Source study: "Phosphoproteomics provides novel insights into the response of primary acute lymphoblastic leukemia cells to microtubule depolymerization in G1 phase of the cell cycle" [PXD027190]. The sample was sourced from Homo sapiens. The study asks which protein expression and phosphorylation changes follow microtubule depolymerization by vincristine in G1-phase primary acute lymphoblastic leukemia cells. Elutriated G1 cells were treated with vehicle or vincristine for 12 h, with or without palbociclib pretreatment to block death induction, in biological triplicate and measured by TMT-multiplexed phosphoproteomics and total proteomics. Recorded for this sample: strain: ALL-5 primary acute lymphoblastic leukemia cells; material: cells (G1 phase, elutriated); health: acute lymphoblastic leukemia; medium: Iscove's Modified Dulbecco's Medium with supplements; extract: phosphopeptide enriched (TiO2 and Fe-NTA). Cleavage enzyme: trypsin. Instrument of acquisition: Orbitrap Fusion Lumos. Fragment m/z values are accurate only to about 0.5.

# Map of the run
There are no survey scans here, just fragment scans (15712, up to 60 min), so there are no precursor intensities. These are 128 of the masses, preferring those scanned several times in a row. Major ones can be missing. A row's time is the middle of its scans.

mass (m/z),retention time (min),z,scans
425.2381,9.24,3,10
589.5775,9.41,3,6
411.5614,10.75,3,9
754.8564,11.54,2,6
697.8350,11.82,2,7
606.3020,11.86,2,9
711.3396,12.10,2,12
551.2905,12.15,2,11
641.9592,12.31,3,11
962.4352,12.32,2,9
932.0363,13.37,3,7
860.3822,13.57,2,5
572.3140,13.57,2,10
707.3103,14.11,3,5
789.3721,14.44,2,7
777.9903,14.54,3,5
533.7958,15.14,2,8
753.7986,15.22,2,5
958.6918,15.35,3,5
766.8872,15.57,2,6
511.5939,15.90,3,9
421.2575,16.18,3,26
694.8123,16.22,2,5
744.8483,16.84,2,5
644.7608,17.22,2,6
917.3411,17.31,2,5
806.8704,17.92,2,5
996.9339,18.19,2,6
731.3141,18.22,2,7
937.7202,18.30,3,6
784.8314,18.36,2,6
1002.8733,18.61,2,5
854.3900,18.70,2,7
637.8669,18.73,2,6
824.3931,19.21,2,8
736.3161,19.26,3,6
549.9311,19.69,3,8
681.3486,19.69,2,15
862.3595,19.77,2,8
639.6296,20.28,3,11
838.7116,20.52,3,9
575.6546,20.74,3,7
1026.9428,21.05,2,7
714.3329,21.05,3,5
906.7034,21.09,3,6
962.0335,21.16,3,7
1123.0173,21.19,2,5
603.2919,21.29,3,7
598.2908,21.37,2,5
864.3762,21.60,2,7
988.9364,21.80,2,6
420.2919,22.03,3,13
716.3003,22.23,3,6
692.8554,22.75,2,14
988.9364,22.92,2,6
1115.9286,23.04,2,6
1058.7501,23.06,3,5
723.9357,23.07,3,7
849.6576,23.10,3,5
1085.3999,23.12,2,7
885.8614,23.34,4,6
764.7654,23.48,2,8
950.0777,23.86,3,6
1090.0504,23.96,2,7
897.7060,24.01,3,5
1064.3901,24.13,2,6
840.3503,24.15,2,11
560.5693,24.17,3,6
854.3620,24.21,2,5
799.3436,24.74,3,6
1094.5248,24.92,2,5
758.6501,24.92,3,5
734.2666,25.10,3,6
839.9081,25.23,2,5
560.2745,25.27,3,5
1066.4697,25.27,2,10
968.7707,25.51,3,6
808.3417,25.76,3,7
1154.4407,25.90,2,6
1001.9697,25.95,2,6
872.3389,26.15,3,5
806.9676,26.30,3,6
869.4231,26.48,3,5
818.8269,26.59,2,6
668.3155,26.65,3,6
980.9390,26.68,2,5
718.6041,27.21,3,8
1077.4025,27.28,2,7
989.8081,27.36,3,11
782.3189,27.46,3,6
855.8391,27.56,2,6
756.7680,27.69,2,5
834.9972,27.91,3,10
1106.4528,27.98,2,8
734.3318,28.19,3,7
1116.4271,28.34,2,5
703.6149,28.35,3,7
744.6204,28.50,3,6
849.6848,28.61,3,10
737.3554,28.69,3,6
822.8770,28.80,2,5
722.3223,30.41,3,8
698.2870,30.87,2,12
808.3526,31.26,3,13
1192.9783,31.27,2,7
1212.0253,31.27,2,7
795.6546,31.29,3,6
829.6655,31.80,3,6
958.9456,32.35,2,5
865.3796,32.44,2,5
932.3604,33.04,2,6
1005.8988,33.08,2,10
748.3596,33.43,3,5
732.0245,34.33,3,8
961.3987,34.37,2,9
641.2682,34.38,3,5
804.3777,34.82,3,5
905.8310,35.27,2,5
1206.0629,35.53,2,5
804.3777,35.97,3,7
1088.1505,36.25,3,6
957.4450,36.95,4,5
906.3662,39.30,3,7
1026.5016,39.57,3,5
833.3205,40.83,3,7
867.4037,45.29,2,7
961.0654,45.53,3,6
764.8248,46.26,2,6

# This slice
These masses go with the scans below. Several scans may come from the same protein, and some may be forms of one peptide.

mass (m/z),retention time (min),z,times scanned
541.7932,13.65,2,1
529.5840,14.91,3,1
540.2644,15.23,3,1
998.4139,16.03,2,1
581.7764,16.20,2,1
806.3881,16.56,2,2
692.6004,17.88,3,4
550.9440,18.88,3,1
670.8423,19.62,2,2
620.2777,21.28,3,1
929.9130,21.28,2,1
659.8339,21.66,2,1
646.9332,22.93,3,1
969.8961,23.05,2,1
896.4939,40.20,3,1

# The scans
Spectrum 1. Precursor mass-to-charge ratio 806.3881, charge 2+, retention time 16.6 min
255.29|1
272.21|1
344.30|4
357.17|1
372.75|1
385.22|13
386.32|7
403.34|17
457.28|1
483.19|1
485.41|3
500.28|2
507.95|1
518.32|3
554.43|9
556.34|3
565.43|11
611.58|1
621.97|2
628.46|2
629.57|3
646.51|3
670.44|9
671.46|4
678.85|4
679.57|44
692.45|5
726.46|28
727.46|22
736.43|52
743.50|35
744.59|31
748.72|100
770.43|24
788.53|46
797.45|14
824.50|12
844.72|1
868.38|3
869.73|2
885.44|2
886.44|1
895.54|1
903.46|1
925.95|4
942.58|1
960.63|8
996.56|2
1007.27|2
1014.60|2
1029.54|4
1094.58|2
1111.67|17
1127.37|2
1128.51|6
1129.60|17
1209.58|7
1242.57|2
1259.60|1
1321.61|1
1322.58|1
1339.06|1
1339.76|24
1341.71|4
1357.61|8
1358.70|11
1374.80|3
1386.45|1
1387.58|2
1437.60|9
Identified fragments: 403.34 y3 +LDR, 518.32 y4 +D, 646.51 y5 +Q, 788.53 y7 +AA, 960.63 y9 +GD, 485.41 b2 +(+229.16)-RV, 824.50 b5 +S(+79.97)GD, 895.54 b6 +A, 1094.58 b8 +AQ, 1437.60 b11 +DLD, 385.22 y3-H2O, 629.57 y5-NH3, 770.43 y7-H2O, 1029.54 y10-H3PO4, 1128.51 y11-H3PO4, 554.43 b3-H3PO4, 611.58 b4-H3PO4, 692.45 b4-NH3, 726.46 b5-H3PO4, 868.38 b7-H3PO4, 996.56 b8-H3PO4, 1111.67 b9-H3PO4, 556.34 b9-H3PO4++, 1339.76 b11-H3PO4, 670.44 b11-H3PO4++
Best hit: (+229.16)-RVS(+79.97)GDAAQDLDR
Est. probability: 99%
Not ruled out: none found
Source protein: Insulin receptor substrate 2 (IRS2, Q9Y4H2)

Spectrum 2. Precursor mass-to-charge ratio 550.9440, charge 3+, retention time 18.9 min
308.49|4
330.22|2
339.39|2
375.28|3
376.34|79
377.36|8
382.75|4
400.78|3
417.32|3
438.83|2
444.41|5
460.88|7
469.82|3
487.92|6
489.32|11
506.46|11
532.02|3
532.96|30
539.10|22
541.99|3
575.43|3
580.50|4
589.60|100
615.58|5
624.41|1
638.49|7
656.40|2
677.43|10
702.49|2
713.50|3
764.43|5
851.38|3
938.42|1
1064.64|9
Identified fragments: 376.34 y1 +K(+229.16), 489.32 y2 +I, 656.40 y3 +S(+79.97), 713.50 y4 +G, 400.78 y5++ +S, 444.41 y6++ +S, 487.92 y7++ +S, 677.43 b4, 764.43 b5 +S, 382.75 b5++, 851.38 b6 +S, 938.42 b7 +S, 469.82 b7++, 615.58 y4-H3PO4, 308.49 y4-H3PO4++, 702.49 y5-H3PO4, 438.83 y7-H3PO4++, 532.02 y9-H3PO4++, 417.32 b6-H2O++, 460.88 b7-H2O++, 1064.64 b9-H3PO4, 532.96 b9-H3PO4++, 589.60 b10-H3PO4++, 377.36 y1 iso1
Best hit: (+229.16)-TC(+57.02)SVSSSGS(+79.97)IK(+229.16)
Est. probability: 98%
Not ruled out: none found
Source protein: Protein phosphatase 1 regulatory subunit 29 (ELFN2, Q5R3F8)

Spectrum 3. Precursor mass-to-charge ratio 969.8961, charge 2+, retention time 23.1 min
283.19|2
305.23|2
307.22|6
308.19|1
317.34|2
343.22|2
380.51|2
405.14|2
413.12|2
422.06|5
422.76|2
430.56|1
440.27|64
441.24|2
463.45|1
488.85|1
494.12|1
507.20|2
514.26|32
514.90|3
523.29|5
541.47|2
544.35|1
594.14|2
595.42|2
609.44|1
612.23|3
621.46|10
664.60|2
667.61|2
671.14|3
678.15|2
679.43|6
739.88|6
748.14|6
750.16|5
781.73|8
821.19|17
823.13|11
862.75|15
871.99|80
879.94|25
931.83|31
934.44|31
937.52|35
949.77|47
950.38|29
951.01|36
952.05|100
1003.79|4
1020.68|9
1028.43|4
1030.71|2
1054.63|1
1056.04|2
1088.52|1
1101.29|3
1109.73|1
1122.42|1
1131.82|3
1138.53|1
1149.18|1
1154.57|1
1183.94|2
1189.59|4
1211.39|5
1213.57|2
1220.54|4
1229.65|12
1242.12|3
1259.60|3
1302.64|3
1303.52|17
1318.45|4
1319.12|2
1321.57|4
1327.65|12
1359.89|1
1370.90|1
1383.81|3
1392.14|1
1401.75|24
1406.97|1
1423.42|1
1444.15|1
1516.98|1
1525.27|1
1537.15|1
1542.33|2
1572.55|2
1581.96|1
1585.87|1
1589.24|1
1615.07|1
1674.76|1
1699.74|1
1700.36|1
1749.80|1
Identified fragments: 440.27 y4, 621.46 y5 +T(+79.97), 750.16 y6 +E, 934.44 y8 +IA, 1327.65 y11 +PES(+79.97), 612.23 b3 +(+229.16)-S(+79.97)NT, 1189.59 b8, 1318.45 b9 +E, 523.29 y5-H3PO4, 1213.57 y10-NH3, 1229.65 y11-H3PO4, 514.26 b3-H3PO4, 595.42 b3-NH3, 1020.68 b7-H3PO4, 1220.54 b9-H3PO4, 1401.75 b10-H3PO4, 821.19 y7 or b5-NH3, 441.24 y4 iso1
Best hit: (+229.16)-S(+79.97)NTPES(+79.97)IAET(+79.97)PPAR
Est. probability: 55%
Not ruled out: (+229.16)-SNT(+79.97)PES(+79.97)IAET(+79.97)PPAR (confidence 45%)
Source protein: Insulin receptor substrate 2 (IRS2, Q9Y4H2)

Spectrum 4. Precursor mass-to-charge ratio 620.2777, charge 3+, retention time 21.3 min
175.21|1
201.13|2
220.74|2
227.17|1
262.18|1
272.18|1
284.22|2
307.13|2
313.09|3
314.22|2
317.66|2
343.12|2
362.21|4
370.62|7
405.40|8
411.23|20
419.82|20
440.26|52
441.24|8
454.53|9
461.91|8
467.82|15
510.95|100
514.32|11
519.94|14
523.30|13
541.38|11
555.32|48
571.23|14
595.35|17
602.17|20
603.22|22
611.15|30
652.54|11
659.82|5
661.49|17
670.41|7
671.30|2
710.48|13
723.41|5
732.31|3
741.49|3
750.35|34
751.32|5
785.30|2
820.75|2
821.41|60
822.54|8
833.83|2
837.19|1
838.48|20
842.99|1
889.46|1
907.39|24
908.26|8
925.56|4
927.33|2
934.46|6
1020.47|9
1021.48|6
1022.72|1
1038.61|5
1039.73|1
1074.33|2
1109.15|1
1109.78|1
Identified fragments: 343.12 y3 +PAR, 440.26 y4 +P, 750.35 y6 +ET(+79.97), 821.41 y7 +A, 411.23 y7++, 934.46 y8 +I, 467.82 y8++, 838.48 b5, 419.82 b5++, 925.56 b6 +S, 1038.61 b7 +I, 519.94 b7++, 555.32 b8++ +A, 710.48 b10++ +ET(+79.97), 523.30 y5-H3PO4, 603.22 y5-H2O, 652.54 y6-H3PO4, 732.31 y6-H2O, 362.21 y7-H3PO4++, 514.32 b3-H3PO4, 595.35 b3-NH3, 907.39 b6-H2O, 1020.47 b7-H2O, 571.23 b9-H3PO4++, 661.49 b10-H3PO4++, 510.95 b7-H2O++ or y9++, 611.15 b9-H2O++ or b4-H3PO4, 441.24 y4 iso1, 751.32 y6 iso1, 822.54 y7 iso1, 908.26 b6-H2O iso1, 1039.73 b7 iso1
Best hit: (+229.16)-SNT(+79.97)PESIAET(+79.97)PPAR
Est. probability: 85%
Not ruled out: (+229.16)-S(+79.97)NTPESIAET(+79.97)PPAR (confidence 15%)
Source protein: Insulin receptor substrate 2 (IRS2, Q9Y4H2)

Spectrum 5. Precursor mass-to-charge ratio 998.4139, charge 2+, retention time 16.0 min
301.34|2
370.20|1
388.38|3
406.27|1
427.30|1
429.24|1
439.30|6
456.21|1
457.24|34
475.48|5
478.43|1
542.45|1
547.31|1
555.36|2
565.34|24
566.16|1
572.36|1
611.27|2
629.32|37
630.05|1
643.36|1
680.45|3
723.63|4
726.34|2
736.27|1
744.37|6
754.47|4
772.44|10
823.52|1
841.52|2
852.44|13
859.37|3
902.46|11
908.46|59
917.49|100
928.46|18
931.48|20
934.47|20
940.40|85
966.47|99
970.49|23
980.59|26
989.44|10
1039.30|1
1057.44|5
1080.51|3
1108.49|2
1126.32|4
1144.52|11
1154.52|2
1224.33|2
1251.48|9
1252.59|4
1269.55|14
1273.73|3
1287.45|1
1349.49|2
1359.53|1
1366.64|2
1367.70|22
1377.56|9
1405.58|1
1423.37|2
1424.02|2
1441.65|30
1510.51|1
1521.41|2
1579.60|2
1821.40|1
Identified fragments: 629.32 y5, 744.37 y6 +D, 970.49 y8 +PE, 301.34 b1 +(+229.16)-A, 388.38 b2 +S, 475.48 b3 +S, 572.36 b4 +P, 772.44 b6 +AE, 859.37 b7 +S, 1252.59 b10 +S(+79.97)PE, 1367.70 b11 +D, 611.27 y5-H2O, 457.24 b3-H2O, 555.36 b4-NH3, 754.47 b6-H2O, 841.52 b7-H2O, 928.46 b8-H3PO4, 1154.52 b10-H3PO4, 1269.55 b11-H3PO4, 1349.49 b11-H2O, 989.44 p-H2O++
Best hit: (+229.16)-ASSPAESS(+79.97)PEDSGYM(+15.99)R
Est. probability: 60%
Not ruled out: (+229.16)-ASSPAES(+79.97)SPEDSGYM(+15.99)R (confidence 20%); (+229.16)-ASS(+79.97)PAESSPEDSGYM(+15.99)R (confidence 15%)
Source protein: Insulin receptor substrate 2 (IRS2, Q9Y4H2)

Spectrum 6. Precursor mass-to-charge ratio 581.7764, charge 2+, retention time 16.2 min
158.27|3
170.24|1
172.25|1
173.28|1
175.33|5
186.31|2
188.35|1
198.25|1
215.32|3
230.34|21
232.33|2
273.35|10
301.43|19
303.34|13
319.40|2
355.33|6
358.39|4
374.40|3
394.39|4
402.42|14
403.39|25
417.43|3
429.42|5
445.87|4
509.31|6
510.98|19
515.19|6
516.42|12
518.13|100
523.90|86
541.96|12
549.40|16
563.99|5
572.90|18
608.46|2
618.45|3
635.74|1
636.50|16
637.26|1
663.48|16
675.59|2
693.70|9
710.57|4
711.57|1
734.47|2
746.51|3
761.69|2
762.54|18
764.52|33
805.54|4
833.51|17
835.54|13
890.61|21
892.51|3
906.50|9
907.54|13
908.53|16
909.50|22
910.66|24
Identified fragments: 175.33 y1 +R, 303.34 y3 +AG, 301.43 b1 +(+229.16)-A, 402.42 b2 +T, 549.40 b3 +F, 636.50 b4 +S, 158.27 y1-NH3, 429.42 y5-H3PO4, 509.31 y5-H2O, 516.42 y6-H3PO4, 663.48 y7-H3PO4, 764.52 y8-H3PO4, 618.45 b4-H2O, 762.54 b6-H3PO4, 833.51 b7-H3PO4, 890.61 b8-H3PO4, 273.35 a1, 374.40 a2, 572.90 p-H2O++
Best hit: (+229.16)-ATFSGS(+79.97)AGR
Est. probability: 98%
Not ruled out: none found
Source protein: Insulin receptor substrate 2 (IRS2, Q9Y4H2)

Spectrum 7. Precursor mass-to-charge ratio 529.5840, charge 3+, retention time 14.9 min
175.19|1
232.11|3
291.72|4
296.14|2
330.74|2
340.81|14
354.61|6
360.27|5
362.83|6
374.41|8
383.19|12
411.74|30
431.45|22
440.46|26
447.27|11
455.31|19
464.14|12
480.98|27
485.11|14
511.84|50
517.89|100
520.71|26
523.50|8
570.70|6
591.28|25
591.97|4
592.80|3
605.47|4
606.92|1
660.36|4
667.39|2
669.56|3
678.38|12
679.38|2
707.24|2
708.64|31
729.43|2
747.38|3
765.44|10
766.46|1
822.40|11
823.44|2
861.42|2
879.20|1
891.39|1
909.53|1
Identified fragments: 175.19 y1 +R, 232.11 y2 +G, 360.27 y3 +Q, 447.27 y4 +S, 591.28 y6 +GS, 678.38 y7 +S, 765.44 y8 +S, 383.19 y8++, 440.46 y9++ +N, 822.40 b5, 411.74 b5++, 909.53 b6 +S, 455.31 b6++, 660.36 y7-H2O, 330.74 y7-H2O++, 747.38 y8-H2O, 374.41 y8-H2O++, 431.45 y9-H2O++, 605.47 b10-H2O++, 669.56 b11-H2O++, 679.38 y7 iso1, 766.46 y8 iso1, 823.44 b5 iso1
Best hit: (+229.16)-TS(+79.97)PLNSSGSSQGR
Est. probability: 95%
Not ruled out: none found
Source protein: Poly(A) polymerase alpha (PAPOLA, P51003)

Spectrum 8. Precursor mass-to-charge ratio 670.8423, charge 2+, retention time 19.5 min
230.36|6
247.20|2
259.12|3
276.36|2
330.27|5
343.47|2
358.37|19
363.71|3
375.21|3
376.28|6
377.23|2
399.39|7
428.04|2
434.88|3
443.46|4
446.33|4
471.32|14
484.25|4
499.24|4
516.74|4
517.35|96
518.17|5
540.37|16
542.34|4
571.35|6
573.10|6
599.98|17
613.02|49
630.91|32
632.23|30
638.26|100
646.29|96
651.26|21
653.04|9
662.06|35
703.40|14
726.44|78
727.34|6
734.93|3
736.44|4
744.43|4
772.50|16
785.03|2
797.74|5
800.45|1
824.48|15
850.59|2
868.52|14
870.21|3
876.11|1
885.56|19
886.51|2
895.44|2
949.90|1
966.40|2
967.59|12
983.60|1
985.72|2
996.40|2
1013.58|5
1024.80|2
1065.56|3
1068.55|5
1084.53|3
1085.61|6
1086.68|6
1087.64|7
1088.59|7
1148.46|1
Identified fragments: 276.36 y2 +TR, 375.21 y3 +V, 446.33 y4 +A, 517.35 y5 +A, 632.23 y6 +D, 703.40 y7 +A, 358.37 b1 +(+229.16)-Q, 471.32 b2 +L, 638.26 b3 +S(+79.97), 824.48 b5 +AD, 895.44 b6 +A, 1065.56 b8 +AV, 499.24 y5-H2O, 772.50 y8-H3PO4, 885.56 y9-H3PO4, 540.37 b3-H3PO4, 726.44 b5-H3PO4, 868.52 b7-H3PO4, 967.59 b8-H3PO4, 1068.55 b9-H3PO4, 330.27 a1, 662.06 p-H2O++, 518.17 y5 iso1, 727.34 b5-H3PO4 iso1, 886.51 y9-H3PO4 iso1
Best hit: (+229.16)-QLS(+79.97)ADAAVTR
Est. probability: 99%
Not ruled out: none found
Source protein: Protein phosphatase 1 regulatory subunit 29 (ELFN2, Q5R3F8)

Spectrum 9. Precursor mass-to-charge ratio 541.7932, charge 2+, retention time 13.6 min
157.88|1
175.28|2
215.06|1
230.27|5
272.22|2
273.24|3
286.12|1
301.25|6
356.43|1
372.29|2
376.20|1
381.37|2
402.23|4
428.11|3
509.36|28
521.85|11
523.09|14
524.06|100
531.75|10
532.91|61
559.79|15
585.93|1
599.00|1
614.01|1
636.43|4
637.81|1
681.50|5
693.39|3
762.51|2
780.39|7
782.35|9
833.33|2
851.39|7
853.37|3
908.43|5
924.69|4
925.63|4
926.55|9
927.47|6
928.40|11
Against scan 6, the neutral mass is about 79.97 Da lighter. Shared peaks include scan 6's b1, b2 and b4.
Identified fragments: 782.35 y8, 301.25 b1 +(+229.16)-A, 402.23 b2 +T, 636.43 b4 +FS, 693.39 b5 +G, 780.39 b6 +S, 851.39 b7 +A, 908.43 b8 +G, 762.51 b6-H2O, 273.24 a1, 532.91 p-H2O++
Best hit: (+229.16)-ATFSGSAGR
Est. probability: 99%
Not ruled out: none found
Source protein: Insulin receptor substrate 2 (IRS2, Q9Y4H2)

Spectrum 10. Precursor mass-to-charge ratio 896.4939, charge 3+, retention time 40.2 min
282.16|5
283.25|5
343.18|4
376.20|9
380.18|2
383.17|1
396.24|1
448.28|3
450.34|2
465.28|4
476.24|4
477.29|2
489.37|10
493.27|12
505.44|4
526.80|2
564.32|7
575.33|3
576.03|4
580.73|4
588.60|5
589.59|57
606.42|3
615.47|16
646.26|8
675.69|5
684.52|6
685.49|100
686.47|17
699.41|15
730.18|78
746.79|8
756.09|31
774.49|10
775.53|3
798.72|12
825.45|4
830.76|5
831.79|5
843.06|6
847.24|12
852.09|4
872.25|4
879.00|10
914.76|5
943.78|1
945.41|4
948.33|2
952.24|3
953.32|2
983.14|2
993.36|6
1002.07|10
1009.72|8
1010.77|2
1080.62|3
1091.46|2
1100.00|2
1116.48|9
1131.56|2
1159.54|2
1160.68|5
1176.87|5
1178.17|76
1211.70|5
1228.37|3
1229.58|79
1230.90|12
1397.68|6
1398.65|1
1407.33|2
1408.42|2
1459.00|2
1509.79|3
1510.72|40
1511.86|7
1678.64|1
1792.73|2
Identified fragments: 376.20 y1 +K(+229.16), 489.37 y2 +I, 685.49 y4 +PV, 343.18 y4++, 798.72 y5 +I, 448.28 y6++ +P, 1009.72 y7 +N, 1080.62 y8 +A, 589.59 y9++ +P, 1459.00 y12 +PAL, 730.18 y12++, 606.42 b4, 1116.48 b8, 1229.58 b9 +I, 1397.68 b11 +PA, 699.41 b11++, 1510.72 b12 +L, 756.09 b12++, 1792.73 b15 +PAN, 945.41 b16++ +P, 1100.00 b19++ +IPV, 1160.68 y9-NH3, 879.00 y15-H3PO4++, 1131.56 b9-H3PO4, 1509.79 b13-H3PO4, 686.47 y4 iso1, 1010.77 y7 iso1, 1398.65 b11 iso1, 1511.86 b12 iso1
Best hit: (+229.16)-TSSTDLS(+79.97)DIPALPANPIPVIK(+229.16)
Est. probability: 55%
Not ruled out: (+229.16)-TS(+79.97)STDLSDIPALPANPIPVIK(+229.16) (confidence 20%); (+229.16)-TSS(+79.97)TDLSDIPALPANPIPVIK(+229.16) (confidence 15%)
Source protein: Poly(A) polymerase alpha (PAPOLA, P51003)

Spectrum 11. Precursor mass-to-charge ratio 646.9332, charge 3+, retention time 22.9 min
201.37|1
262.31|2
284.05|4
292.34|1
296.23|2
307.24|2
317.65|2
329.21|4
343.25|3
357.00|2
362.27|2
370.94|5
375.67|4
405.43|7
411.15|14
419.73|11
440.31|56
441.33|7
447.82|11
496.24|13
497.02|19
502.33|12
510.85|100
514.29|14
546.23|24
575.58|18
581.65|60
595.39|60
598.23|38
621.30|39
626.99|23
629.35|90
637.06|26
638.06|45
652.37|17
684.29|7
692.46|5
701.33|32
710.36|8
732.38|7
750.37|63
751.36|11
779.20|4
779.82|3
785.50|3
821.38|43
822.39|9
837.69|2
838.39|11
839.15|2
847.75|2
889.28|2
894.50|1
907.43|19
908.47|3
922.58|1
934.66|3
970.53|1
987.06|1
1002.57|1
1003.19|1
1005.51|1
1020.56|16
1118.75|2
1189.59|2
Relative to scan 4, this peptide measures about 79.97 Da heavier. The peaks in common include that scan's b5, b5++, y3, y4, y6, y7, y7++ and y8. Moved by the same mass, divided by the ion's charge: scan 4's b8++ to 595.39.
Identified fragments: 343.25 y3 +PAR, 440.31 y4 +P, 621.30 y5 +T(+79.97), 750.37 y6 +E, 375.67 y6++, 821.38 y7 +A, 411.15 y7++, 934.66 y8 +I, 838.39 b5, 419.73 b5++, 1189.59 b8 +S(+79.97)IA, 595.39 b8++, 652.37 y6-H3PO4, 732.38 y6-H2O, 362.27 y7-H3PO4++, 502.33 y9-H3PO4++, 514.29 b3-H3PO4, 692.46 b4-NH3, 907.43 b6-H3PO4, 1020.56 b7-H3PO4, 510.85 b7-H3PO4++, 546.23 b8-H3PO4++, 701.33 b10-H3PO4++, 441.33 y4 iso1, 751.36 y6 iso1, 822.39 y7 iso1, 908.47 b6-H3PO4 iso1
Best hit: (+229.16)-SNT(+79.97)PES(+79.97)IAET(+79.97)PPAR
Est. probability: 90%
Not ruled out: (+229.16)-S(+79.97)NTPES(+79.97)IAET(+79.97)PPAR (confidence 5%)
Source protein: Insulin receptor substrate 2 (IRS2, Q9Y4H2)

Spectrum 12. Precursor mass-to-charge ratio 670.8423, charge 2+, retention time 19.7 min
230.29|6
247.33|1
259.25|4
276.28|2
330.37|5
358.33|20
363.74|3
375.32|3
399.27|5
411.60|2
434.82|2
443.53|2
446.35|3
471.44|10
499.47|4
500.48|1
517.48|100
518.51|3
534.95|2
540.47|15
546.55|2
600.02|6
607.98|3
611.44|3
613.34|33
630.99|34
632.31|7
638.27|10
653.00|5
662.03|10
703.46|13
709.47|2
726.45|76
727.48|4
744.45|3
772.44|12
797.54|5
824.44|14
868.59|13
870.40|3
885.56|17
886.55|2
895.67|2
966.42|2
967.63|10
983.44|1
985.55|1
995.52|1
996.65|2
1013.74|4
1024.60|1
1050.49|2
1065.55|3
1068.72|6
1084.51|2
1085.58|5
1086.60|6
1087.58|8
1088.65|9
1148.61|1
Same precursor as scan 8 and at about the same time. Recurring here: that scan's b3, b5, b8, y2, y3, y4, y5 and y7.
Identified fragments: 276.28 y2 +TR, 375.32 y3 +V, 446.35 y4 +A, 517.48 y5 +A, 703.46 y7 +AD, 870.40 y8 +S(+79.97), 358.33 b1 +(+229.16)-Q, 471.44 b2 +L, 638.27 b3 +S(+79.97), 709.47 b4 +A, 824.44 b5 +D, 1065.55 b8 +AAV, 499.47 y5-H2O, 772.44 y8-H3PO4, 885.56 y9-H3PO4, 540.47 b3-H3PO4, 611.44 b4-H3PO4, 726.45 b5-H3PO4, 797.54 b6-H3PO4, 868.59 b7-H3PO4, 967.63 b8-H3PO4, 1068.72 b9-H3PO4, 1148.61 b9-H2O, 330.37 a1, 662.03 p-H2O++, 500.48 y5-H2O iso1, 518.51 y5 iso1, 727.48 b5-H3PO4 iso1, 886.55 y9-H3PO4 iso1
Best hit: (+229.16)-QLS(+79.97)ADAAVTR
Est. probability: 99%
Not ruled out: none found
Source protein: Protein phosphatase 1 regulatory subunit 29 (ELFN2, Q5R3F8)

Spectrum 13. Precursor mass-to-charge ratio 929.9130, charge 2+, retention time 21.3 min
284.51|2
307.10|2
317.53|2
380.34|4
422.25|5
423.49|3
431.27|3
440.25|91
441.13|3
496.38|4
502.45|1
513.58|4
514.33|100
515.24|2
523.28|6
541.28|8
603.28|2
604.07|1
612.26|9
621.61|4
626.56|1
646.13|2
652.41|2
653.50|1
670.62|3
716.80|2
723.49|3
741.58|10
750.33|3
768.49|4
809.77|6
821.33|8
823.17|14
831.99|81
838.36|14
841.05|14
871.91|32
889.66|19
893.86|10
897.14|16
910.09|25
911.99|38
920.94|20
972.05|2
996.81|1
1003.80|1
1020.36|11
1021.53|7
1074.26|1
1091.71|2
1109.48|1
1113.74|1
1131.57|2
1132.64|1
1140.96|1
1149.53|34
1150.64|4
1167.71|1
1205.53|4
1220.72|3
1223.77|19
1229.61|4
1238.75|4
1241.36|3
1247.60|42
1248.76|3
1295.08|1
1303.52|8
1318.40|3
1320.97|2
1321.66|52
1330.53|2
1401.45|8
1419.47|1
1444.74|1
The same neutral mass as scan 4, at another charge and at about the same time. Shared peaks include that scan's b5, y4 and y6.
Identified fragments: 440.25 y4, 750.33 y6 +ET(+79.97), 1247.60 y11, 431.27 b2 +(+229.16)-SN, 612.26 b3 +T(+79.97), 838.36 b5 +PE, 1109.48 b8 +SIA, 422.25 y4-H2O, 523.28 y5-H3PO4, 603.28 y5-H2O, 652.41 y6-H3PO4, 723.49 y7-H3PO4, 1149.53 y11-H3PO4, 1229.61 y11-H2O, 1330.53 y12-H3PO4, 1444.74 y13-H3PO4, 514.33 b3-H3PO4, 1020.36 b7-H2O, 1321.66 b10-H3PO4, 1401.45 b10-H2O, 920.94 p-H2O++, 441.13 y4 iso1, 515.24 b3-H3PO4 iso1, 1248.76 y11 iso1
Best hit: (+229.16)-SNT(+79.97)PESIAET(+79.97)PPAR
Est. probability: 90%
Not ruled out: none found
Source protein: Insulin receptor substrate 2 (IRS2, Q9Y4H2)

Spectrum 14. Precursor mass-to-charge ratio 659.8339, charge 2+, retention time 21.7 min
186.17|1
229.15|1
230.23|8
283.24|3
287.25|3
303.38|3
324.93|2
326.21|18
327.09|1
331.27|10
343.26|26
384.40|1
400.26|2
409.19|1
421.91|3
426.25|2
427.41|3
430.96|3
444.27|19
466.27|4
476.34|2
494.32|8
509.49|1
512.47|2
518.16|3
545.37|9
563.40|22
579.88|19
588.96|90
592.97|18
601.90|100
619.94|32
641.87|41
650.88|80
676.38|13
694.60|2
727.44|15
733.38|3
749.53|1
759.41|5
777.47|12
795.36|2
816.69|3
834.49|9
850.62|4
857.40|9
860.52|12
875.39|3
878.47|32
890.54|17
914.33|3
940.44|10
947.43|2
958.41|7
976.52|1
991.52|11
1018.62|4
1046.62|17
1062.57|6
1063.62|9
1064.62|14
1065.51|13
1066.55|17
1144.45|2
Identified fragments: 343.26 y3 +PAR, 444.27 y4 +T, 545.37 y5 +T, 331.27 b1 +(+229.16)-T, 494.32 b2 +Y, 875.39 b5 +S(+79.97)LT, 976.52 b6 +T, 326.21 y3-NH3, 427.41 y4-NH3, 727.44 y7-H3PO4, 890.54 y8-H3PO4, 476.34 b2-H2O, 563.40 b3-H3PO4, 676.38 b4-H3PO4, 777.47 b5-H3PO4, 857.40 b5-H2O, 878.47 b6-H3PO4, 958.41 b6-H2O, 1046.62 b8-H3PO4, 303.38 a1, 466.27 a2, 650.88 p-H2O++
Best hit: (+229.16)-TYS(+79.97)LTTPAR
Est. probability: 98%
Not ruled out: none found
Source protein: Insulin receptor substrate 2 (IRS2, Q9Y4H2)

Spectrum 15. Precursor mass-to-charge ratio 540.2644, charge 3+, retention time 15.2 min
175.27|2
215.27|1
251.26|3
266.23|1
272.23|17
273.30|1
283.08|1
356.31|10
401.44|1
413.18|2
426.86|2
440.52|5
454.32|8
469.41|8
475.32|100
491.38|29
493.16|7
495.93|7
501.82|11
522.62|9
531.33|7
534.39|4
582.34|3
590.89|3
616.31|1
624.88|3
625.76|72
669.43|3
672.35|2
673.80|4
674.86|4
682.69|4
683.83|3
Identified fragments: 175.27 y1 +R, 272.23 y2 +P, 251.26 b2++ +(+229.16)-RD, 426.86 b5++ +STY, 590.89 b8++ +SQL, 454.32 y4-H3PO4, 669.43 y6-H3PO4, 625.76 b9-H3PO4++, 673.80 b10-H3PO4++
Best hit: (+229.16)-RDSTYSQLS(+79.97)PR
Est. probability: 99%
Not ruled out: none found
Source protein: Protein phosphatase 1 regulatory subunit 29 (ELFN2, Q5R3F8)

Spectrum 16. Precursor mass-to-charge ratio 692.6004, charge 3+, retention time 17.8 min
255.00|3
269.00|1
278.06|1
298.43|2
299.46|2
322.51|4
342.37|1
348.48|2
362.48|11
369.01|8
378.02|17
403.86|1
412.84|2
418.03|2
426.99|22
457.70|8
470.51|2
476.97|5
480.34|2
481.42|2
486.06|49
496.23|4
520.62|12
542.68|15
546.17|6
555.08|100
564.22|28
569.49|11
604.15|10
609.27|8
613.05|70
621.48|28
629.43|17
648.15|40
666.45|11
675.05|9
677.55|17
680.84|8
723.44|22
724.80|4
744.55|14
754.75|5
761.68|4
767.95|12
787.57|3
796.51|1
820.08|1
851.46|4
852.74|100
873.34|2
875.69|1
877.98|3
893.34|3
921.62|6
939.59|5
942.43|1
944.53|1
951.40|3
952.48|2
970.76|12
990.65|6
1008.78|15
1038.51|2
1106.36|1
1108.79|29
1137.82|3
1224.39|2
Identified fragments: 322.51 y2 +M(+15.99)R, 542.68 y4 +GY, 629.43 y5 +S, 744.55 y6 +D, 970.76 y8 +PE, 486.06 y8++, 569.49 y9++ +S(+79.97), 613.05 y10++ +S, 677.55 y11++ +E, 761.68 y13++ +PA, 723.44 b5, 362.48 b5++, 852.74 b6 +E, 426.99 b6++, 939.59 b7 +S, 767.95 b12++, 877.98 b14++ +GY, 476.97 y8-H2O++, 520.62 y9-H3PO4++, 564.22 y10-H3PO4++, 604.15 y10-H2O++, 754.75 b6-H3PO4, 378.02 b6-H3PO4++, 921.62 b7-H2O, 1008.78 b8-H3PO4, 787.57 b13-H2O++
Best hit: (+229.16)-ASS(+79.97)PAESS(+79.97)PEDSGYM(+15.99)R
Est. probability: 75%
Not ruled out: (+229.16)-AS(+79.97)SPAESS(+79.97)PEDSGYM(+15.99)R (confidence 25%)
Source protein: Insulin receptor substrate 2 (IRS2, Q9Y4H2)

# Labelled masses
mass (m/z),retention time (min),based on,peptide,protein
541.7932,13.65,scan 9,(+229.16)-ATFSGSAGR,IRS2
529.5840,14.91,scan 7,(+229.16)-TS(+79.97)PLNSSGSSQGR,PAPOLA
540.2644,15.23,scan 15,(+229.16)-RDSTYSQLS(+79.97)PR,ELFN2
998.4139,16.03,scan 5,(+229.16)-ASSPAESS(+79.97)PEDSGYM(+15.99)R (site uncertain),IRS2
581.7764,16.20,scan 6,(+229.16)-ATFSGS(+79.97)AGR,IRS2
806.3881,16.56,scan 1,(+229.16)-RVS(+79.97)GDAAQDLDR,IRS2
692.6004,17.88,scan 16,(+229.16)-ASS(+79.97)PAESS(+79.97)PEDSGYM(+15.99)R (site uncertain),IRS2
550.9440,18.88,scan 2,(+229.16)-TC(+57.02)SVSSSGS(+79.97)IK(+229.16),ELFN2
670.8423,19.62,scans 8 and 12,(+229.16)-QLS(+79.97)ADAAVTR,ELFN2
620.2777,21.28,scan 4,(+229.16)-SNT(+79.97)PESIAET(+79.97)PPAR (site uncertain),IRS2
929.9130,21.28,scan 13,(+229.16)-SNT(+79.97)PESIAET(+79.97)PPAR,IRS2
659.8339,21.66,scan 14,(+229.16)-TYS(+79.97)LTTPAR,IRS2
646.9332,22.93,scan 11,(+229.16)-SNT(+79.97)PES(+79.97)IAET(+79.97)PPAR (site uncertain),IRS2
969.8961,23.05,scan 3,(+229.16)-S(+79.97)NTPES(+79.97)IAET(+79.97)PPAR (site uncertain),IRS2
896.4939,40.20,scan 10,(+229.16)-TSSTDLS(+79.97)DIPALPANPIPVIK(+229.16) (site uncertain),PAPOLA

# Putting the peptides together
- Scans 1, 3, 4, 5, 6, 9, 11, 13, 14 and 16: 5 peptides of Insulin receptor substrate 2 (IRS2, Q9Y4H2). These scans cover residues 518-531, 558-569, 575-583, 603-611 and 729-744 of its 1338 residues.
- Scans 2, 8, 12 and 15: 3 peptides of Protein phosphatase 1 regulatory subunit 29 (ELFN2, Q5R3F8). These scans cover residues 617-626, 628-638 and 739-749 of its 820 residues.
- Scans 7 and 10: 2 peptides of Poly(A) polymerase alpha (PAPOLA, P51003). These scans cover residues 544-556 and 716-736 of its 745 residues.